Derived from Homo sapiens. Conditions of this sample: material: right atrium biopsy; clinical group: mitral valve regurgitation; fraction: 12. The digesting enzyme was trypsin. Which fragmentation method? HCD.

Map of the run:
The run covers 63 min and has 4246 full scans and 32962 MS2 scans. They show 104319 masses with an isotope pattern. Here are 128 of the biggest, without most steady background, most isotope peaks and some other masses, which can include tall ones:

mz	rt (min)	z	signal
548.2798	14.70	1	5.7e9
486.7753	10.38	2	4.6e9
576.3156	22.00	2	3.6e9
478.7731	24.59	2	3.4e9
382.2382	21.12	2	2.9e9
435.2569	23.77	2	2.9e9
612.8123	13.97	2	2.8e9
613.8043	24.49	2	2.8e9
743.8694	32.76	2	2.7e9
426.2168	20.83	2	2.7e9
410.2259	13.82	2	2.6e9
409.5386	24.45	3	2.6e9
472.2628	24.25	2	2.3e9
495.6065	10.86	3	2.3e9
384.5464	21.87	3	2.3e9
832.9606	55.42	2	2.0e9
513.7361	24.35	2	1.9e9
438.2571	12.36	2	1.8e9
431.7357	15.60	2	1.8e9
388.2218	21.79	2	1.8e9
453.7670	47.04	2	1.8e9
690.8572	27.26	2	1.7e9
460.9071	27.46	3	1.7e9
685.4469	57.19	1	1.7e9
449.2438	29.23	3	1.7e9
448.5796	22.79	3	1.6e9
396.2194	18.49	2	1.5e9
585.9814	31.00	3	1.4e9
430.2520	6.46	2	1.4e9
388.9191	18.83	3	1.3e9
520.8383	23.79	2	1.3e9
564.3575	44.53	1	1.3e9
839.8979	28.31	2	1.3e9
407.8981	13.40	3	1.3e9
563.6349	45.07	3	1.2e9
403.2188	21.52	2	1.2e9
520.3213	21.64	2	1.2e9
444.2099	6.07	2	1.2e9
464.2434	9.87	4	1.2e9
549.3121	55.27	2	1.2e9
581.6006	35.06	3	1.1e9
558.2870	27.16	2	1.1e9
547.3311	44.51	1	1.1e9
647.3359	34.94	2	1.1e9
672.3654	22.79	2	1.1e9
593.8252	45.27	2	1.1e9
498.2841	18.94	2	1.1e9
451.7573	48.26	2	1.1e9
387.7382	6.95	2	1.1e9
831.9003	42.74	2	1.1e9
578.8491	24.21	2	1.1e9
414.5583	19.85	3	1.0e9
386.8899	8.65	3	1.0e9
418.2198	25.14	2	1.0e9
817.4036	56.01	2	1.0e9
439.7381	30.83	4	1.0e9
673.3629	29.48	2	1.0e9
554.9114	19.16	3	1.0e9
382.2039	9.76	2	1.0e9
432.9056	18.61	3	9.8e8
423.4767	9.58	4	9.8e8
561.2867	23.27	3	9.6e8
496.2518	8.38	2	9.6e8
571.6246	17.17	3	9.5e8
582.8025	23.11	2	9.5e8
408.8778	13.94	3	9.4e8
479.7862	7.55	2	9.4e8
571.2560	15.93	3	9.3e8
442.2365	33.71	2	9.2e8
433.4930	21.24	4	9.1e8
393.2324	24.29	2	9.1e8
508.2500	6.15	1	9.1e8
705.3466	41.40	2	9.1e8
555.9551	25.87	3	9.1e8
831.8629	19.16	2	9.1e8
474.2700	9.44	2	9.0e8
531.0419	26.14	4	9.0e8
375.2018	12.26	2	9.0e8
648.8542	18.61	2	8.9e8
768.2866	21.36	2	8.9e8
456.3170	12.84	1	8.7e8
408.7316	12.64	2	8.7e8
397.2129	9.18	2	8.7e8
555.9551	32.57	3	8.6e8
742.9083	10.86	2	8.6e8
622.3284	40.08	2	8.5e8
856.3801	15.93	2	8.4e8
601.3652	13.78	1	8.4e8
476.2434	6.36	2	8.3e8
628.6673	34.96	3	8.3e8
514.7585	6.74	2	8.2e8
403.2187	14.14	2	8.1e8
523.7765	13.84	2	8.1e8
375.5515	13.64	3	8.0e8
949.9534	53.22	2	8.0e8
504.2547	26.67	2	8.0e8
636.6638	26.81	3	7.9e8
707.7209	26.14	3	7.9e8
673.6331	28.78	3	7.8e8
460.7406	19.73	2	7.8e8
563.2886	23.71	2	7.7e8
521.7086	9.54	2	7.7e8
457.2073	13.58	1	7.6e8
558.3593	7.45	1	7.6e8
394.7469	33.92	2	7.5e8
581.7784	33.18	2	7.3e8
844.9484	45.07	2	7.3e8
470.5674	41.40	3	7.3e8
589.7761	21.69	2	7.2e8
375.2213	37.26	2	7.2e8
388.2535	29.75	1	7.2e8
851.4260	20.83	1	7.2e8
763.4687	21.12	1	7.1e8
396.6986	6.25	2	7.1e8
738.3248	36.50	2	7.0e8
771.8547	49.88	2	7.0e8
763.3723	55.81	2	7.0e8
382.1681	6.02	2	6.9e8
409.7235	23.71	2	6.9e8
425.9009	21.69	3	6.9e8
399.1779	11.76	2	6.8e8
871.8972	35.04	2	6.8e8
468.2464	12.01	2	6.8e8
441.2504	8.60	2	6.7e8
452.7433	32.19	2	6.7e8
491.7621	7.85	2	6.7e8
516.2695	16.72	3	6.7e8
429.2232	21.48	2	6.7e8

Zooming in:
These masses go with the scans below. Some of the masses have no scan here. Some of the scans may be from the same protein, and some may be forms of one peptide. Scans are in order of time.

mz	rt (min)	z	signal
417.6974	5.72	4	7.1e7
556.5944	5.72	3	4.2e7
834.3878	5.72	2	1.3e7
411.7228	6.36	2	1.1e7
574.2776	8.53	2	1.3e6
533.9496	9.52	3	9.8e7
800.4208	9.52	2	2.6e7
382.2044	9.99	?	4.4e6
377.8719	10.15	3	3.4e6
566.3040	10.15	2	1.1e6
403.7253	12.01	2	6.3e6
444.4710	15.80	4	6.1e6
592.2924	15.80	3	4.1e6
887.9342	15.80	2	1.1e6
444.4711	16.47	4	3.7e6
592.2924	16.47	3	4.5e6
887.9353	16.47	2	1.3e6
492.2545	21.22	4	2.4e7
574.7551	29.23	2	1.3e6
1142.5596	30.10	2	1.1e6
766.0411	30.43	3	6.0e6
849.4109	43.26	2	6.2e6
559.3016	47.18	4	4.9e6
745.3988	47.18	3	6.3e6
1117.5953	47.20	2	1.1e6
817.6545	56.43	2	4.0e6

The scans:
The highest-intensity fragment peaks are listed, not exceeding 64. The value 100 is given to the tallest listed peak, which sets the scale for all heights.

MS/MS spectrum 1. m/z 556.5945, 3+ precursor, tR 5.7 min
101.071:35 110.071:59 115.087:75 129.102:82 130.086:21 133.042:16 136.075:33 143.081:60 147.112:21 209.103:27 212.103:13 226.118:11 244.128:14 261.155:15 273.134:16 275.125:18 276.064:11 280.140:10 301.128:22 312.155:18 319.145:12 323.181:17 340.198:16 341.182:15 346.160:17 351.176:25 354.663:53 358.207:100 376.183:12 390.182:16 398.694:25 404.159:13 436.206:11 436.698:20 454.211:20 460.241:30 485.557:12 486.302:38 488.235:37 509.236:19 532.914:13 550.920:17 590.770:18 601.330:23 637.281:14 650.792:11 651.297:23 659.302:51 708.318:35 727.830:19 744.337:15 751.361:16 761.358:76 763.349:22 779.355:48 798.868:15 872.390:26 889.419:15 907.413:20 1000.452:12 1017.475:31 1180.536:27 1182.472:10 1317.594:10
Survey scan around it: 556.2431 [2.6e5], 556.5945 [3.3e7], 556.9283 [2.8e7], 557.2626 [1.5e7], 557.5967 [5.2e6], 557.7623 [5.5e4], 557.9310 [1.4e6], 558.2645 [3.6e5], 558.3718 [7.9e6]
Candidate sequences:
1. AAAHHYGAQC[Carbamidomethyl]DKPNK, 0.99
Protein: NADH dehydrogenase [ubiquinone] 1 alpha subcomplex subunit 8 (NDUFA8, P51970)
Ions assigned: 101.071 -> immonium Q, 110.071 -> immonium H, 115.087 -> a2, 129.102 -> y1-18, 130.086 -> y1-17, 133.042 -> immonium C(cam), 136.075 -> immonium Y, 143.081 -> b2, 147.112 -> y1, 209.103 -> internal-AH, 212.103 -> internal-PN, 244.128 -> y2-17, 261.155 -> y2, 273.134 -> internal-HY-28, 275.125 -> internal-HH, 276.064 -> internal-C[Carbamidomethyl]D, 280.140 -> internal-AAH, 301.128 -> internal-HY, 323.181 -> a4, 340.198 -> y3-18, 341.182 -> y3-17, 346.160 -> internal-AHH, 351.176 -> b4, 354.663 -> b7^2+, 358.207 -> y3, 390.182 -> b8^2+, 404.159 -> internal-C[Carbamidomethyl]DK, 436.206 -> y7-18^2+, 436.698 -> y7-17^2+, 454.211 -> b9^2+, 460.241 -> a5, 485.557 -> y12^3+, 486.302 -> y4, 488.235 -> b5, 509.236 -> y9^2+, 532.914 -> y14^3+, 550.920 -> parent-17^3+, 590.770 -> y10^2+, 601.330 -> y5, 650.792 -> y11-17^2+, 651.297 -> b6, 659.302 -> y11^2+, 708.318 -> b7, 727.830 -> y12^2+, 744.337 -> y6-17, 751.361 -> a8, 761.358 -> y6, 763.349 -> y13^2+, 779.355 -> b8, 798.868 -> y14^2+, 872.390 -> y7-17, 889.419 -> y7, 907.413 -> b9, 1000.452 -> y9-17, 1017.475 -> y9, 1180.536 -> y10, 1182.472 -> b11, 1317.594 -> y11

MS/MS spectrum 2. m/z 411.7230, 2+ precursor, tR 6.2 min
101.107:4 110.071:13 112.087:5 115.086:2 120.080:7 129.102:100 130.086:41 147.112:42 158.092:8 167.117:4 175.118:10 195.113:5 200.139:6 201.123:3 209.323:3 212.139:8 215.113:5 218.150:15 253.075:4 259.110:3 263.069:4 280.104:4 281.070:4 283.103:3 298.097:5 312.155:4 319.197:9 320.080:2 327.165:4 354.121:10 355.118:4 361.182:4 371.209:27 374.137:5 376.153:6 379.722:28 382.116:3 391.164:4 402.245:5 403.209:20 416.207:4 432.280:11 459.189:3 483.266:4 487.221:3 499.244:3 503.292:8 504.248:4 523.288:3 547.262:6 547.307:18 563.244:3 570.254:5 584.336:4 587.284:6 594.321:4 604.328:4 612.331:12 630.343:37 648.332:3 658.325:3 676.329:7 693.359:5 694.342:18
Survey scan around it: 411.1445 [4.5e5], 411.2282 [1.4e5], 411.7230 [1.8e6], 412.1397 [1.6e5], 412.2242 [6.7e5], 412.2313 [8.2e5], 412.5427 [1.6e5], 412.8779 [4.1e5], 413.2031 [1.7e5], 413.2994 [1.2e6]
Candidate sequences:
1. KM[Oxidation]DLTAK, 0.99
Protein: Malate dehydrogenase, cytoplasmic (MDH1, P40925)
Ions assigned: 101.107 -> a1, 129.102 -> y1-18, 130.086 -> y1-17, 147.112 -> y1, 200.139 -> y2-18, 201.123 -> y2-17, 212.139 -> b2-64, 218.150 -> y2, 259.110 -> b2-17, 319.197 -> y3, 327.165 -> b3-64, 374.137 -> b3-17, 376.153 -> internal-M[Oxidation]DL, 379.722 -> parent-64^2+, 391.164 -> b3, 403.209 -> parent-17^2+, 432.280 -> y4, 487.221 -> b4-17, 504.248 -> b4, 547.307 -> y5, 587.284 -> b5-18, 612.331 -> b6-64, 630.343 -> y6-64, 648.332 -> a6, 658.325 -> b6-18, 676.329 -> b6, 694.342 -> y6

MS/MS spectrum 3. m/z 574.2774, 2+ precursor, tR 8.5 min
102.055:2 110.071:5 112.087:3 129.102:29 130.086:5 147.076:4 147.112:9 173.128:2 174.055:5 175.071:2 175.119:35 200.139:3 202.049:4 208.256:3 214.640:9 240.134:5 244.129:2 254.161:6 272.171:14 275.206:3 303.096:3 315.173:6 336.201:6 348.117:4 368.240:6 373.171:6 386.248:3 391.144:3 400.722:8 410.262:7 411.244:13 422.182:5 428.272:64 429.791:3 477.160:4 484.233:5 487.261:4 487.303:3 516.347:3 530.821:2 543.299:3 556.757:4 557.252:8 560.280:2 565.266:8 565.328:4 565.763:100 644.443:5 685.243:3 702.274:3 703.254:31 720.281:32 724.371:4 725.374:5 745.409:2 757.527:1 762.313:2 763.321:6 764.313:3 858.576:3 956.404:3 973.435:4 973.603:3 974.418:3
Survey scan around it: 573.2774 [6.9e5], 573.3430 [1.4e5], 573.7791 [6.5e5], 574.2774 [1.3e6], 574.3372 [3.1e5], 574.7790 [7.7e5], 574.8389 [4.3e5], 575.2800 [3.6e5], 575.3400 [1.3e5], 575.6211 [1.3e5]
Candidate sequences:
1. W[Dioxidation]EEKDPRR, 0.90
Protein: NADH dehydrogenase [ubiquinone] 1 alpha subcomplex subunit 8 (NDUFA8, P51970)
Ions assigned: 102.055 -> immonium E, 112.087 -> immonium R-17, 175.119 -> y1, 244.129 -> internal-KD, 254.161 -> internal-PR, 336.201 -> y5^2+, 348.117 -> b2, 373.171 -> internal-EKD, 400.722 -> y6^2+, 410.262 -> y3-18, 411.244 -> y3-17, 428.272 -> y3, 477.160 -> b3, 543.299 -> y4, 565.266 -> parent-18^2+, 565.763 -> parent-17^2+, 702.274 -> b5-18, 703.254 -> b5-17, 720.281 -> b5, 956.404 -> b7-17, 973.435 -> b7

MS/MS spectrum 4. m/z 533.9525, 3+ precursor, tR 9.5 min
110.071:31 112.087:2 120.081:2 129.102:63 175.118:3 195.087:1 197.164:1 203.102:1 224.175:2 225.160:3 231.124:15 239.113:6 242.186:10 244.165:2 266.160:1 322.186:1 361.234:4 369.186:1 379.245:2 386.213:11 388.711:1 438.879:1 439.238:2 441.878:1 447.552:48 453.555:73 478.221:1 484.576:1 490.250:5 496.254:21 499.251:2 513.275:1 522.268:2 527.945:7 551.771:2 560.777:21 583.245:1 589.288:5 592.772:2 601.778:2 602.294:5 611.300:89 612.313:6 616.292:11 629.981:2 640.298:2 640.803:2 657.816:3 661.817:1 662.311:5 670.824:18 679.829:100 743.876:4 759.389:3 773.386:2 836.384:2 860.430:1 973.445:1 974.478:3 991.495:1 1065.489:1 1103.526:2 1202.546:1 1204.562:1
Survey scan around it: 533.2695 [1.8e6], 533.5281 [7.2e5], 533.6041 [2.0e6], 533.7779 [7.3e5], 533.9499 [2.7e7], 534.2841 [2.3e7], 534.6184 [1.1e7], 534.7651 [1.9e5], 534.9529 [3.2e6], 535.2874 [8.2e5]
Candidate sequences:
1. LKHTENTFSRPGGR, 0.90
Protein: Caldesmon (CALD1, Q05682)
Ions assigned: 110.071 -> immonium H, 112.087 -> immonium R-17, 120.081 -> immonium F, 175.118 -> y1, 224.175 -> b2-18, 225.160 -> b2-17, 239.113 -> internal-HT, 242.186 -> b2, 266.160 -> internal-KH, 361.234 -> b3-18, 369.186 -> y4-17, 379.245 -> b3, 386.213 -> y4, 388.711 -> y7^2+, 439.238 -> y8^2+, 453.555 -> y12^3+, 496.254 -> y9^2+, 527.945 -> parent-18^3+, 551.771 -> y10-18^2+, 560.777 -> y10^2+, 602.294 -> y11-18^2+, 611.300 -> y11^2+, 670.824 -> y12-18^2+, 679.829 -> y12^2+, 743.876 -> y13^2+, 759.389 -> y7-17, 860.430 -> y8-17, 974.478 -> y9-17, 991.495 -> y9, 1103.526 -> y10-17, 1204.562 -> y11-17

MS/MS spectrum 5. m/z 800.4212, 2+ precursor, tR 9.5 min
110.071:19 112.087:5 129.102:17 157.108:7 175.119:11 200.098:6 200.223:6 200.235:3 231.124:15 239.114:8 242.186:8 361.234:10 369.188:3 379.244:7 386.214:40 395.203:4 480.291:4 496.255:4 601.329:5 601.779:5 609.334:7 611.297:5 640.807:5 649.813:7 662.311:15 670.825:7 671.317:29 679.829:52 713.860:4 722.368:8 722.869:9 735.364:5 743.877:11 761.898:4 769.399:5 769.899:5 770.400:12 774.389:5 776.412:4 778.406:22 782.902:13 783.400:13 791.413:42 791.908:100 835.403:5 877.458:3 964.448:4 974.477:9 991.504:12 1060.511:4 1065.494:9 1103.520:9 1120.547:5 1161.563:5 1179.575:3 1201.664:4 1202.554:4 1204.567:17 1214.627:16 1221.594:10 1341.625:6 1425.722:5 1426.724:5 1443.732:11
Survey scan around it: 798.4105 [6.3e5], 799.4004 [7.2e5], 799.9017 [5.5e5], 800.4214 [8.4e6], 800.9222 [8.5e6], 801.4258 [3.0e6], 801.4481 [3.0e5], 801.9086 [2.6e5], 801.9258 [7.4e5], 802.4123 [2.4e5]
Same neutral mass as scan 4, in a different charge state and at about the same time. The peaks in common include that scan's b3, y1, y4, y9, y9^2+, y11^2+, y12^2+ and y13^2+.
Candidate sequences:
1. LKHTENTFSRPGGR, 0.99
Protein: Caldesmon (CALD1, Q05682)
Ions assigned: 110.071 -> immonium H, 112.087 -> immonium R-17, 157.108 -> y1-18, 175.119 -> y1, 239.114 -> internal-HT, 242.186 -> b2, 361.234 -> b3-18, 369.188 -> y4-17, 379.244 -> b3, 386.214 -> y4, 480.291 -> b4, 496.255 -> y9^2+, 609.334 -> b5, 611.297 -> y11^2+, 670.825 -> y12-18^2+, 671.317 -> y12-17^2+, 679.829 -> y12^2+, 735.364 -> y13-17^2+, 743.877 -> y13^2+, 776.412 -> y7, 791.413 -> parent-18^2+, 791.908 -> parent-17^2+, 877.458 -> y8, 974.477 -> y9-17, 991.504 -> y9, 1103.520 -> y10-17, 1120.547 -> y10, 1204.567 -> y11-17, 1214.627 -> b10, 1221.594 -> y11, 1341.625 -> y12-17, 1425.722 -> b13, 1426.724 -> b13 iso1

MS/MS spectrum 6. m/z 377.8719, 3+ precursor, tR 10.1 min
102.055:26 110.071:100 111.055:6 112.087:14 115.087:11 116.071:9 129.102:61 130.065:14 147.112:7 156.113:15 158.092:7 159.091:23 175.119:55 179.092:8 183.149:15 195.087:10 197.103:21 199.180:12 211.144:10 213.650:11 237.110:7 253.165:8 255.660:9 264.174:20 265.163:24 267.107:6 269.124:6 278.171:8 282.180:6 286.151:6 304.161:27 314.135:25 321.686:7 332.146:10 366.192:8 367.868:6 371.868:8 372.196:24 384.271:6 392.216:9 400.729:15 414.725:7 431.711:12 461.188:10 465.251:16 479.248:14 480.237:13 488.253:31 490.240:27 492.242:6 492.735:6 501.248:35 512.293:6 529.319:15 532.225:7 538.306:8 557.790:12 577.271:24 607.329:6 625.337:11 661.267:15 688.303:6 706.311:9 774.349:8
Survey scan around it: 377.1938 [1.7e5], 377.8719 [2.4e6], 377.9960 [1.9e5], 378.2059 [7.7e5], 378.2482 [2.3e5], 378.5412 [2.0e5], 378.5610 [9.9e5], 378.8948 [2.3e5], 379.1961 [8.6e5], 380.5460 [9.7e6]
Candidate sequences:
1. LRRESWER, 0.99
Protein: NADH dehydrogenase [ubiquinone] 1 beta subcomplex subunit 9 (NDUFB9, Q9Y6M9)
Ions assigned: 102.055 -> immonium E, 112.087 -> immonium R-17, 158.092 -> y1-17, 159.091 -> immonium W, 175.119 -> y1, 213.650 -> b3^2+, 237.110 -> y3-17^2+, 253.165 -> b2-17, 278.171 -> b4^2+, 286.151 -> y2-18, 304.161 -> y2, 321.686 -> b5^2+, 371.868 -> parent-18^3+, 372.196 -> parent-17^3+, 414.725 -> b6^2+, 431.711 -> y6^2+, 479.248 -> b7^2+, 490.240 -> y3, 501.248 -> y7-17^2+, 538.306 -> b4-17, 577.271 -> y4, 625.337 -> b5-17, 688.303 -> y5-18, 706.311 -> y5

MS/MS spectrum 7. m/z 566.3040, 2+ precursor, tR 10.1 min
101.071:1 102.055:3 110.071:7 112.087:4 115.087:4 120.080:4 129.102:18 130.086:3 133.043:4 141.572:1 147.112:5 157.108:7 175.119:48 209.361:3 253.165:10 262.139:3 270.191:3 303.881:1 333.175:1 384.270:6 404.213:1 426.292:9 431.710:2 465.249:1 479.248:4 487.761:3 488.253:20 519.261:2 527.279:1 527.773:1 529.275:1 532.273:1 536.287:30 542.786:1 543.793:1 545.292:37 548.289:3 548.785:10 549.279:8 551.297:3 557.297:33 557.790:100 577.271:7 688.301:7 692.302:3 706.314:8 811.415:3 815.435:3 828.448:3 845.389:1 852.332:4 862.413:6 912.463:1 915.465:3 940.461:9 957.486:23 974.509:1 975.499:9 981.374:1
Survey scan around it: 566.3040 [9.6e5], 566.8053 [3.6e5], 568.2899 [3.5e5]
The same neutral mass as scan 6, in a different charge state and at about the same time. The peaks in common include that scan's b7^2+, y1, y4, y5 and y6^2+.
Candidate sequences:
1. LRRESWER, 0.95
Protein: NADH dehydrogenase [ubiquinone] 1 beta subcomplex subunit 9 (NDUFB9, Q9Y6M9)
Ions assigned: 102.055 -> immonium E, 112.087 -> immonium R-17, 157.108 -> y1-18, 175.119 -> y1, 253.165 -> b2-17, 270.191 -> b2, 426.292 -> b3, 431.710 -> y6^2+, 479.248 -> b7^2+, 557.297 -> parent-18^2+, 557.790 -> parent-17^2+, 577.271 -> y4, 688.301 -> y5-18, 706.314 -> y5, 811.415 -> b6-17, 828.448 -> b6, 845.389 -> y6-17, 862.413 -> y6, 940.461 -> b7-17, 957.486 -> b7

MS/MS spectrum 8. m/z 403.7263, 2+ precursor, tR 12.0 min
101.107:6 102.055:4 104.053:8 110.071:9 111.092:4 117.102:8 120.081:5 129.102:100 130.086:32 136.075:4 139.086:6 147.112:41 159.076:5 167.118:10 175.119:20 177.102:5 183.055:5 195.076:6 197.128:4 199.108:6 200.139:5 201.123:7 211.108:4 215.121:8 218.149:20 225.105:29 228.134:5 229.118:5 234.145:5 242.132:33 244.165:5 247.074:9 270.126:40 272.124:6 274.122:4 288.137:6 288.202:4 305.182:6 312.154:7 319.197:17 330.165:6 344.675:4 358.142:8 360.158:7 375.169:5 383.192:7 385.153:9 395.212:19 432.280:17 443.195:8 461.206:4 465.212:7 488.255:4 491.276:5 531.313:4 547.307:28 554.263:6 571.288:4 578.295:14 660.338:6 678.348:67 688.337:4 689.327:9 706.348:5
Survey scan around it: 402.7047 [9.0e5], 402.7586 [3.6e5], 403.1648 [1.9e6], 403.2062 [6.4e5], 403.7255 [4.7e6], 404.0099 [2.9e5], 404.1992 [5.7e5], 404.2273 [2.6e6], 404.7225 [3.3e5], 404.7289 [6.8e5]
Compared with scan 2, this peptide measures about 15.99 Da lighter. The peaks in common include that scan's y1, y2, y3, y4 and y5. Moved by the same mass: that scan's b3 to 375.169, b4 to 488.255, b6 to 660.338, y6 to 678.348.
Candidate sequences:
1. KMDLTAK, 0.99
Protein: Malate dehydrogenase, cytoplasmic (MDH1, P40925)
Ions assigned: 101.107 -> a1, 104.053 -> immonium M, 129.102 -> y1-18, 130.086 -> y1-17, 147.112 -> y1, 200.139 -> y2-18, 201.123 -> y2-17, 218.149 -> y2, 229.118 -> internal-DL, 242.132 -> b2-18, 247.074 -> internal-MD, 312.154 -> internal-DLT-18, 319.197 -> y3, 330.165 -> internal-DLT, 358.142 -> b3-17, 360.158 -> internal-MDL, 375.169 -> b3, 395.212 -> parent-17^2+, 432.280 -> y4, 461.206 -> internal-MDLT, 488.255 -> b4, 547.307 -> y5, 571.288 -> b5-18, 660.338 -> b6, 678.348 -> y6

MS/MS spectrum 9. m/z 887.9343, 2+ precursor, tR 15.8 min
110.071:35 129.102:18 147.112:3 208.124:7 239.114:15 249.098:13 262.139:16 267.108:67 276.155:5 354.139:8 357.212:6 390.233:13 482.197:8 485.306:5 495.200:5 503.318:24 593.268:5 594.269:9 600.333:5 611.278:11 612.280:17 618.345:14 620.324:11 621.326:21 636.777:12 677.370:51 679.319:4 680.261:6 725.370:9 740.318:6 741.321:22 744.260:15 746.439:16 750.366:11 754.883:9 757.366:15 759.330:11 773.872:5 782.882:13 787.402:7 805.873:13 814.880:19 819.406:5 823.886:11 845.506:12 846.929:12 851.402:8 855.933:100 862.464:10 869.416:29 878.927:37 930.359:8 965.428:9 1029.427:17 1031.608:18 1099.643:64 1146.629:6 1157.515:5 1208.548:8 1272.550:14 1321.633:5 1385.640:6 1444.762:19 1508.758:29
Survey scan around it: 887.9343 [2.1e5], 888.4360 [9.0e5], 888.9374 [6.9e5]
Candidate sequences:
1. HESQM[Oxidation]DSVVKDLKDK, 0.99
Protein: Receptor expression-enhancing protein 5 (REEP5, Q00765)
Ions assigned: 110.071 -> immonium H, 129.102 -> y1-18, 147.112 -> y1, 239.114 -> a2, 249.098 -> b2-18, 262.139 -> y2, 267.108 -> b2, 354.139 -> b3, 357.212 -> internal-KDL, 390.233 -> y3, 482.197 -> b4, 485.306 -> y4-18, 503.318 -> y4, 600.333 -> y5-18, 618.345 -> y5, 636.777 -> b11^2+, 680.261 -> b6-64, 744.260 -> b6, 746.439 -> y6, 754.883 -> y13^2+, 757.366 -> b13^2+, 787.402 -> y14-64^2+, 805.873 -> b14-18^2+, 814.880 -> b14^2+, 819.406 -> y14^2+, 845.506 -> y7, 855.933 -> parent-64^2+, 878.927 -> parent-18^2+, 930.359 -> b8, 965.428 -> b9-64, 1029.427 -> b9, 1031.608 -> y9, 1146.629 -> y10, 1157.515 -> b10, 1208.548 -> b11-64, 1272.550 -> b11, 1321.633 -> b12-64, 1385.640 -> b12, 1444.762 -> y13-64, 1508.758 -> y13

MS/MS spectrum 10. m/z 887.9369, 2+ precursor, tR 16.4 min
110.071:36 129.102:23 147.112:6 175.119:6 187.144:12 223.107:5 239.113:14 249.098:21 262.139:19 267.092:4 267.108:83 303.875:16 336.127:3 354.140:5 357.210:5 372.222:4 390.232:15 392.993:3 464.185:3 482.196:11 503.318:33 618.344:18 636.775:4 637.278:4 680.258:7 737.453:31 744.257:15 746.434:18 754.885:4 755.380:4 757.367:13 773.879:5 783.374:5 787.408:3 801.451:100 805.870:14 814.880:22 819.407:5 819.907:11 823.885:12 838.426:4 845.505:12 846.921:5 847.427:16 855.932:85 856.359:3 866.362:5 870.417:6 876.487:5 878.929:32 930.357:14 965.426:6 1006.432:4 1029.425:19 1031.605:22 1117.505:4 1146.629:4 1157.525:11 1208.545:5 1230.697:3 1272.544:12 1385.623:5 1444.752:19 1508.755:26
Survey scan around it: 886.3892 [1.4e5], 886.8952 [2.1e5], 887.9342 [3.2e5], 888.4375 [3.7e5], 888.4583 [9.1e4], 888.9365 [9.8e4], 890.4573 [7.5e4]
The same precursor as scan 9. Recurring here: scan 9's y5, y6, y7, y9, y10, y13, y13^2+ and y14^2+.
Candidate sequences:
1. HESQM[Oxidation]DSVVKDLKDK, 0.99
Protein: Receptor expression-enhancing protein 5 (REEP5, Q00765)
Ions assigned: 110.071 -> immonium H, 129.102 -> y1-18, 147.112 -> y1, 239.113 -> a2, 249.098 -> b2-18, 262.139 -> y2, 267.108 -> b2, 336.127 -> b3-18, 354.140 -> b3, 357.210 -> internal-KDL, 372.222 -> y3-18, 390.232 -> y3, 464.185 -> b4-18, 482.196 -> b4, 503.318 -> y4, 618.344 -> y5, 636.775 -> b11^2+, 637.278 -> b11^2+ iso1, 680.258 -> b6-64, 744.257 -> b6, 746.434 -> y6, 754.885 -> y13^2+, 755.380 -> y13^2+ iso1, 757.367 -> b13^2+, 787.408 -> y14-64^2+, 805.870 -> b14-18^2+, 814.880 -> b14^2+, 819.407 -> y14^2+, 845.505 -> y7, 855.932 -> parent-64^2+, 866.362 -> b8-64, 878.929 -> parent-18^2+, 930.357 -> b8, 965.426 -> b9-64, 1029.425 -> b9, 1031.605 -> y9, 1146.629 -> y10, 1157.525 -> b10, 1208.545 -> b11-64, 1272.544 -> b11, 1385.623 -> b12, 1444.752 -> y13-64, 1508.755 -> y13

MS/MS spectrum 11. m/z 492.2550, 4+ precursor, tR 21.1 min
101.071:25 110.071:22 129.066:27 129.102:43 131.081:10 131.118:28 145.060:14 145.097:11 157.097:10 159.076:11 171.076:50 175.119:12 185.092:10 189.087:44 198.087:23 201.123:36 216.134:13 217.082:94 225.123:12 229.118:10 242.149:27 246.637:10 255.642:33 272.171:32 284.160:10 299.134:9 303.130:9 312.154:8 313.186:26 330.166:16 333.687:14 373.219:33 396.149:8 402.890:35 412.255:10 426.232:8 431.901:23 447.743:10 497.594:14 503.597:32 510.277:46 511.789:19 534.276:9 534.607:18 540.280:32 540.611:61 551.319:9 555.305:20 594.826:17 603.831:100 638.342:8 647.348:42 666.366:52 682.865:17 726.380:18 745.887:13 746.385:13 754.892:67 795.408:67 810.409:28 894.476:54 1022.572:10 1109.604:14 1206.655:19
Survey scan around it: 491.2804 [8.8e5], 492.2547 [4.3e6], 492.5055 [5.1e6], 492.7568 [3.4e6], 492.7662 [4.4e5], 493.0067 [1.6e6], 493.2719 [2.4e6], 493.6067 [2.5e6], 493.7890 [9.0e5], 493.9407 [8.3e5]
Candidate sequences:
1. TDLQGSASPSKVEGVHTPR, 0.99
Protein: Phosphofurin acidic cluster sorting protein 1 (PACS1, Q6VY07)
Ions assigned: 101.071 -> immonium Q, 110.071 -> immonium H, 129.102 -> internal-GV-28, 131.081 -> internal-SA-28, 145.060 -> internal-GS, 157.097 -> internal-GV, 159.076 -> internal-SA, 175.119 -> y1, 185.092 -> internal-SP, 189.087 -> a2, 201.123 -> internal-DL-28, 216.134 -> internal-SK, 217.082 -> b2, 229.118 -> internal-DL, 242.149 -> internal-LQ, 246.637 -> y4-18^2+, 255.642 -> y4^2+, 272.171 -> y2, 303.130 -> internal-GSAS, 312.154 -> b3-18, 313.186 -> internal-PSK, 330.166 -> b3, 333.687 -> y6^2+, 373.219 -> y3, 402.890 -> y11^3+, 412.255 -> internal-PSKV, 431.901 -> y12^3+, 447.743 -> y8^2+, 503.597 -> y15^3+, 510.277 -> y4, 511.789 -> y9^2+, 555.305 -> y10^2+, 594.826 -> y11-18^2+, 603.831 -> y11^2+, 638.342 -> y12-18^2+, 647.348 -> y12^2+, 666.366 -> y6, 682.865 -> y13^2+, 726.380 -> y14^2+, 745.887 -> y15-18^2+, 746.385 -> y15-17^2+, 754.892 -> y15^2+, 795.408 -> y7, 810.409 -> y16-17^2+, 894.476 -> y8, 1022.572 -> y9, 1109.604 -> y10, 1206.655 -> y11

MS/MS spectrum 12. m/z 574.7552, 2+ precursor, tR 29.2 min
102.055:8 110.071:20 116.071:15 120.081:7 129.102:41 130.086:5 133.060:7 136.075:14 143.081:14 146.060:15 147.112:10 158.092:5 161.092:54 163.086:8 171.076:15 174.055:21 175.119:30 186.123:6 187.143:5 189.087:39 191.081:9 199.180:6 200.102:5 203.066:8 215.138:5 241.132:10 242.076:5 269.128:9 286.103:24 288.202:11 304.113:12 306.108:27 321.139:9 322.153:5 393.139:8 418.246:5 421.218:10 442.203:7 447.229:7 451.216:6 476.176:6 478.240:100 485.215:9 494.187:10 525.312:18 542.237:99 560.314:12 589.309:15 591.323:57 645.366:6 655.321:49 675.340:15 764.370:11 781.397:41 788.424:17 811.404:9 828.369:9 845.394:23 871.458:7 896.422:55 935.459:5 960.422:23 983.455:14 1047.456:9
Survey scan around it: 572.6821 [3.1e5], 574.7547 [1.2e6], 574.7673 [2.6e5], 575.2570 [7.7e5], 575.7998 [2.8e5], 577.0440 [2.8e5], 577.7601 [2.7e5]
Candidate sequences:
1. TSDW[Trp->Kynurenin]LGYM[Oxidation]R, 0.90
Protein: Phosphofurin acidic cluster sorting protein 1 (PACS1, Q6VY07)
Ions assigned: 136.075 -> immonium Y, 158.092 -> y1-17, 161.092 -> a2, 171.076 -> b2-18, 175.119 -> y1, 189.087 -> b2, 286.103 -> b3-18, 304.113 -> b3, 322.153 -> y2, 393.139 -> internal-SDW[Trp->Kynurenin], 421.218 -> y3-64, 476.176 -> b4-18, 478.240 -> y4-64, 485.215 -> y3, 494.187 -> b4, 542.237 -> y4, 591.323 -> y5-64, 655.321 -> y5, 781.397 -> y6-64, 828.369 -> y6-17, 845.394 -> y6, 896.422 -> y7-64, 960.422 -> y7, 983.455 -> y8-64, 1047.456 -> y8

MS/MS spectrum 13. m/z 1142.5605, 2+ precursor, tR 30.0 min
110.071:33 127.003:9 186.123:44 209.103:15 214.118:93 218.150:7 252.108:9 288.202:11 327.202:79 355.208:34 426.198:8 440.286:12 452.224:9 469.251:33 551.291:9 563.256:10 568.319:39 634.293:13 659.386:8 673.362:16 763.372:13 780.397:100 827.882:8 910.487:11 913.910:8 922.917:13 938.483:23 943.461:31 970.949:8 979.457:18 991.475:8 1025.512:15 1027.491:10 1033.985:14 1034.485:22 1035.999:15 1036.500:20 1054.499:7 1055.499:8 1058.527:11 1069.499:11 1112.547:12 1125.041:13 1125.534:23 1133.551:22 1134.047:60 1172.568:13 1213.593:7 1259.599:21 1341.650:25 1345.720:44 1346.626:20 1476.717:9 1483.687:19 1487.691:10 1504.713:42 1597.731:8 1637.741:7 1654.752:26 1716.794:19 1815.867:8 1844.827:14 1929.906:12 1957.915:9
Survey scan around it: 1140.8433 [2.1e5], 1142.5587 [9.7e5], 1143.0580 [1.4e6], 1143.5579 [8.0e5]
Candidate sequences:
1. NVIIW[Trp->Kynurenin]GNHSSTQYPDVNHAK, 0.90
Protein: Malate dehydrogenase, cytoplasmic (MDH1, P40925)
Ions assigned: 110.071 -> immonium H, 186.123 -> a2, 209.103 -> internal-HA, 214.118 -> b2, 218.150 -> y2, 252.108 -> internal-NH, 327.202 -> b3, 355.208 -> y3, 426.198 -> internal-PDVN, 440.286 -> b4, 452.224 -> y4-17, 469.251 -> y4, 551.291 -> y5-17, 563.256 -> internal-PDVNH, 568.319 -> y5, 634.293 -> internal-PDVNHA, 763.372 -> y7-17, 780.397 -> y7, 827.882 -> y15^2+, 910.487 -> a8, 913.910 -> y16-18^2+, 922.917 -> y16^2+, 938.483 -> b8, 943.461 -> y8, 970.949 -> y17-17^2+, 979.457 -> y17^2+, 1025.512 -> b9, 1027.491 -> y18-17^2+, 1033.985 -> b18^2+, 1034.485 -> b18^2+ iso1, 1035.999 -> y18^2+, 1036.500 -> y18^2+ iso1, 1054.499 -> y9-17, 1055.499 -> y9-17 iso1, 1069.499 -> b19^2+, 1112.547 -> b10, 1133.551 -> parent-18^2+, 1134.047 -> parent-17^2+, 1172.568 -> y10, 1213.593 -> b11, 1259.599 -> y11, 1341.650 -> b12, 1346.626 -> y12, 1476.717 -> a13, 1483.687 -> y13, 1487.691 -> b13-17, 1504.713 -> b13, 1597.731 -> y14, 1637.741 -> y15-17, 1654.752 -> y15, 1716.794 -> b15, 1815.867 -> b16, 1844.827 -> y16, 1929.906 -> b17, 1957.915 -> y17

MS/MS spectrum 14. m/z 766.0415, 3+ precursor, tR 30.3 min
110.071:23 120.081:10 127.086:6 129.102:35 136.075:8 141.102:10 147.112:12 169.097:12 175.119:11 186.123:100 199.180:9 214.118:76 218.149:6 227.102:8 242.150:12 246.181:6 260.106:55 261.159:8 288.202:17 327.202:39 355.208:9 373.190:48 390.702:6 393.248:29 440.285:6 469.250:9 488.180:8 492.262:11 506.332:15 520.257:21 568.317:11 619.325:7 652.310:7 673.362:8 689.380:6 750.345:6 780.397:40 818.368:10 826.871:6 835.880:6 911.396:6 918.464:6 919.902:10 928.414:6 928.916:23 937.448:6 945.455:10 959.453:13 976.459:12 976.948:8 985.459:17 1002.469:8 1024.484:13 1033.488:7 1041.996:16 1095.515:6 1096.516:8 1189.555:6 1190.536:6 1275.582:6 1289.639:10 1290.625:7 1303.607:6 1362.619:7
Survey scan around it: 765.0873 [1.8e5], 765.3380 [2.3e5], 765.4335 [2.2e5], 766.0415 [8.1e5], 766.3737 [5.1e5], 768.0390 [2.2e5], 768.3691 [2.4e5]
Candidate sequences: no peptide assigned

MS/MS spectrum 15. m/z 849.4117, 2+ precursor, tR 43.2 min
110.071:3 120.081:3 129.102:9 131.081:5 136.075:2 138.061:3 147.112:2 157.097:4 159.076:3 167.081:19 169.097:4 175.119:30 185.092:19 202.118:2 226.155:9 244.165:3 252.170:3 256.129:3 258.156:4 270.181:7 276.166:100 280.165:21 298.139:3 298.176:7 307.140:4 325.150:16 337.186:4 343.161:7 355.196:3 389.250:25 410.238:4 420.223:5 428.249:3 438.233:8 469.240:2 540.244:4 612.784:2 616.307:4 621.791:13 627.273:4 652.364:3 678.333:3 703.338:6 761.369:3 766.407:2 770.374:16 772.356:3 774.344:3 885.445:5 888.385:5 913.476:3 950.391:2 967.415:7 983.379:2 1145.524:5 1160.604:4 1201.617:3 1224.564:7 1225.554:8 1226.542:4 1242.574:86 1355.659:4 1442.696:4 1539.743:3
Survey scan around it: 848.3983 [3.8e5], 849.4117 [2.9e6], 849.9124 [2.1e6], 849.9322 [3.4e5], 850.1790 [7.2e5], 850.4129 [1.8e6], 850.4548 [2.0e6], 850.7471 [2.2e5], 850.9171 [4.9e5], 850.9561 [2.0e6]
Candidate sequences:
1. SAPSIPKENFSC[Trioxidation]LTR, 0.90
Protein: Malate dehydrogenase, cytoplasmic (MDH1, P40925)
Ions assigned: 120.081 -> immonium F, 131.081 -> a2, 157.097 -> internal-PS-28, 159.076 -> b2, 167.081 -> internal-PS-18, 169.097 -> internal-AP, 175.119 -> y1, 185.092 -> internal-PS, 226.155 -> internal-PK, 256.129 -> b3, 258.156 -> y2-18, 276.166 -> y2, 280.165 -> internal-PSI-18, 298.176 -> internal-PSI, 325.150 -> b4-18, 337.186 -> internal-PKE-18, 343.161 -> b4, 355.196 -> internal-PKE, 389.250 -> y3, 438.233 -> b5-18, 469.240 -> internal-PKEN, 540.244 -> y4, 612.784 -> y10-18^2+, 616.307 -> internal-PKENF, 621.791 -> y10^2+, 627.273 -> y5, 652.364 -> internal-PSIPKE, 678.333 -> y11^2+, 703.338 -> internal-PKENFS, 761.369 -> y13-18^2+, 770.374 -> y13^2+, 774.344 -> y6, 888.385 -> y7, 1145.524 -> y9, 1224.564 -> y10-18, 1225.554 -> y10-17, 1242.574 -> y10, 1355.659 -> y11, 1442.696 -> y12, 1539.743 -> y13

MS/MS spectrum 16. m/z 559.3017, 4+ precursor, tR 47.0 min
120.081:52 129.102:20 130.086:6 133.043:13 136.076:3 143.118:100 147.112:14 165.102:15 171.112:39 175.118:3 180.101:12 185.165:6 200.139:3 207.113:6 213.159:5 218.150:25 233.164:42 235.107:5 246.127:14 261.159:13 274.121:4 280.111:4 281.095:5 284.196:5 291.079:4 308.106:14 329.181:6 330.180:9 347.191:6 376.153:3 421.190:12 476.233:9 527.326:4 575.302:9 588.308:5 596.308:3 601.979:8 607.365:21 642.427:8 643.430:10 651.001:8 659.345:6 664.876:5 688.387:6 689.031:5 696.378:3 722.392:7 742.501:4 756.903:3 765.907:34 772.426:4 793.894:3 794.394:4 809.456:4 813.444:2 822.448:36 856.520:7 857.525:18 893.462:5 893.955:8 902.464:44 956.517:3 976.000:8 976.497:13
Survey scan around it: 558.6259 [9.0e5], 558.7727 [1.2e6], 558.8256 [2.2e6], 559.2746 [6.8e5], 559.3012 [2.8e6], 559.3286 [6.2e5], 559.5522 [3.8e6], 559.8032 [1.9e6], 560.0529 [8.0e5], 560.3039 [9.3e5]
Candidate sequences:
1. AVLFC[Carbamidomethyl]LSDDKRQIIVEEAK, 0.99
Protein: Cofilin-2 (CFL2, Q9Y281)
Ions assigned: 120.081 -> immonium F, 129.102 -> y1-18, 130.086 -> y1-17, 133.043 -> immonium C(cam), 143.118 -> a2, 147.112 -> y1, 171.112 -> b2, 185.165 -> internal-VL-28, 200.139 -> y2-18, 213.159 -> internal-VL, 218.150 -> y2, 233.164 -> internal-LF-28, 246.127 -> internal-C[Carbamidomethyl]L-28, 261.159 -> internal-LF, 274.121 -> internal-C[Carbamidomethyl]L, 280.111 -> internal-FC[Carbamidomethyl]-28, 284.196 -> b3, 308.106 -> internal-FC[Carbamidomethyl], 329.181 -> y3-18, 347.191 -> y3, 421.190 -> internal-LFC[Carbamidomethyl], 476.233 -> y4, 575.302 -> y5, 601.979 -> y15^3+, 607.365 -> y10^2+, 651.001 -> y16^3+, 664.876 -> y11^2+, 688.387 -> y6, 722.392 -> y12^2+, 756.903 -> y13-18^2+, 765.907 -> y13^2+, 813.444 -> y14-18^2+, 822.448 -> y14^2+, 893.462 -> y15-18^2+, 893.955 -> y15-17^2+, 902.464 -> y15^2+, 976.000 -> y16^2+, 976.497 -> y16^2+ iso1

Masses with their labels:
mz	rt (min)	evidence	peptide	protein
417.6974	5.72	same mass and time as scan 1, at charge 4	AAAHHYGAQC[Carbamidomethyl]DKPNK	NDUFA8
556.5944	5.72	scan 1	AAAHHYGAQC[Carbamidomethyl]DKPNK	NDUFA8
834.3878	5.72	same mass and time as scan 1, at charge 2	AAAHHYGAQC[Carbamidomethyl]DKPNK	NDUFA8
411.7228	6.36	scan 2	KM[Oxidation]DLTAK	MDH1
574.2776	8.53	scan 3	W[Dioxidation]EEKDPRR	NDUFA8
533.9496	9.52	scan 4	LKHTENTFSRPGGR	CALD1
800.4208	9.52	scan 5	LKHTENTFSRPGGR	CALD1
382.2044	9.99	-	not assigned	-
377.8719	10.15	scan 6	LRRESWER	NDUFB9
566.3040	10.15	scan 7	LRRESWER	NDUFB9
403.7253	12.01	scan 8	KMDLTAK	MDH1
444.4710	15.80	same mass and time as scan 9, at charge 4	HESQM[Oxidation]DSVVKDLKDK	REEP5
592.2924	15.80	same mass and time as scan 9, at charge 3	HESQM[Oxidation]DSVVKDLKDK	REEP5
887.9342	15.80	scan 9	HESQM[Oxidation]DSVVKDLKDK	REEP5
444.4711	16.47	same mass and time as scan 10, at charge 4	HESQM[Oxidation]DSVVKDLKDK	REEP5
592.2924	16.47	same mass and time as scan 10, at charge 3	HESQM[Oxidation]DSVVKDLKDK	REEP5
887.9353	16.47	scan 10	HESQM[Oxidation]DSVVKDLKDK	REEP5
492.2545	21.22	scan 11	TDLQGSASPSKVEGVHTPR	PACS1
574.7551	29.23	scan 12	TSDW[Trp->Kynurenin]LGYM[Oxidation]R	PACS1
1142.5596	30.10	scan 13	NVIIW[Trp->Kynurenin]GNHSSTQYPDVNHAK	MDH1
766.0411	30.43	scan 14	not assigned	-
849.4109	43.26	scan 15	SAPSIPKENFSC[Trioxidation]LTR	MDH1
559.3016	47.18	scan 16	AVLFC[Carbamidomethyl]LSDDKRQIIVEEAK	CFL2
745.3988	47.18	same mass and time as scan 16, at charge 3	AVLFC[Carbamidomethyl]LSDDKRQIIVEEAK	CFL2
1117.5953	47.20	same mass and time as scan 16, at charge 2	AVLFC[Carbamidomethyl]LSDDKRQIIVEEAK	CFL2
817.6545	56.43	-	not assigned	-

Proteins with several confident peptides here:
- Scans 1 and 3: 2 peptides of NADH dehydrogenase [ubiquinone] 1 alpha subcomplex subunit 8 (NDUFA8, P51970). These scans cover residues 27-41 and 48-55 of its 172 residues.
- Scans 2, 8, 13 and 15: 3 peptides of Malate dehydrogenase, cytoplasmic (MDH1, P40925). These scans cover residues 143-157, 180-199 and 312-318 of its 334 residues.
- Scans 11 and 12: 2 peptides of Phosphofurin acidic cluster sorting protein 1 (PACS1, Q6VY07). These scans cover residues 488-506 and 650-658 of its 963 residues.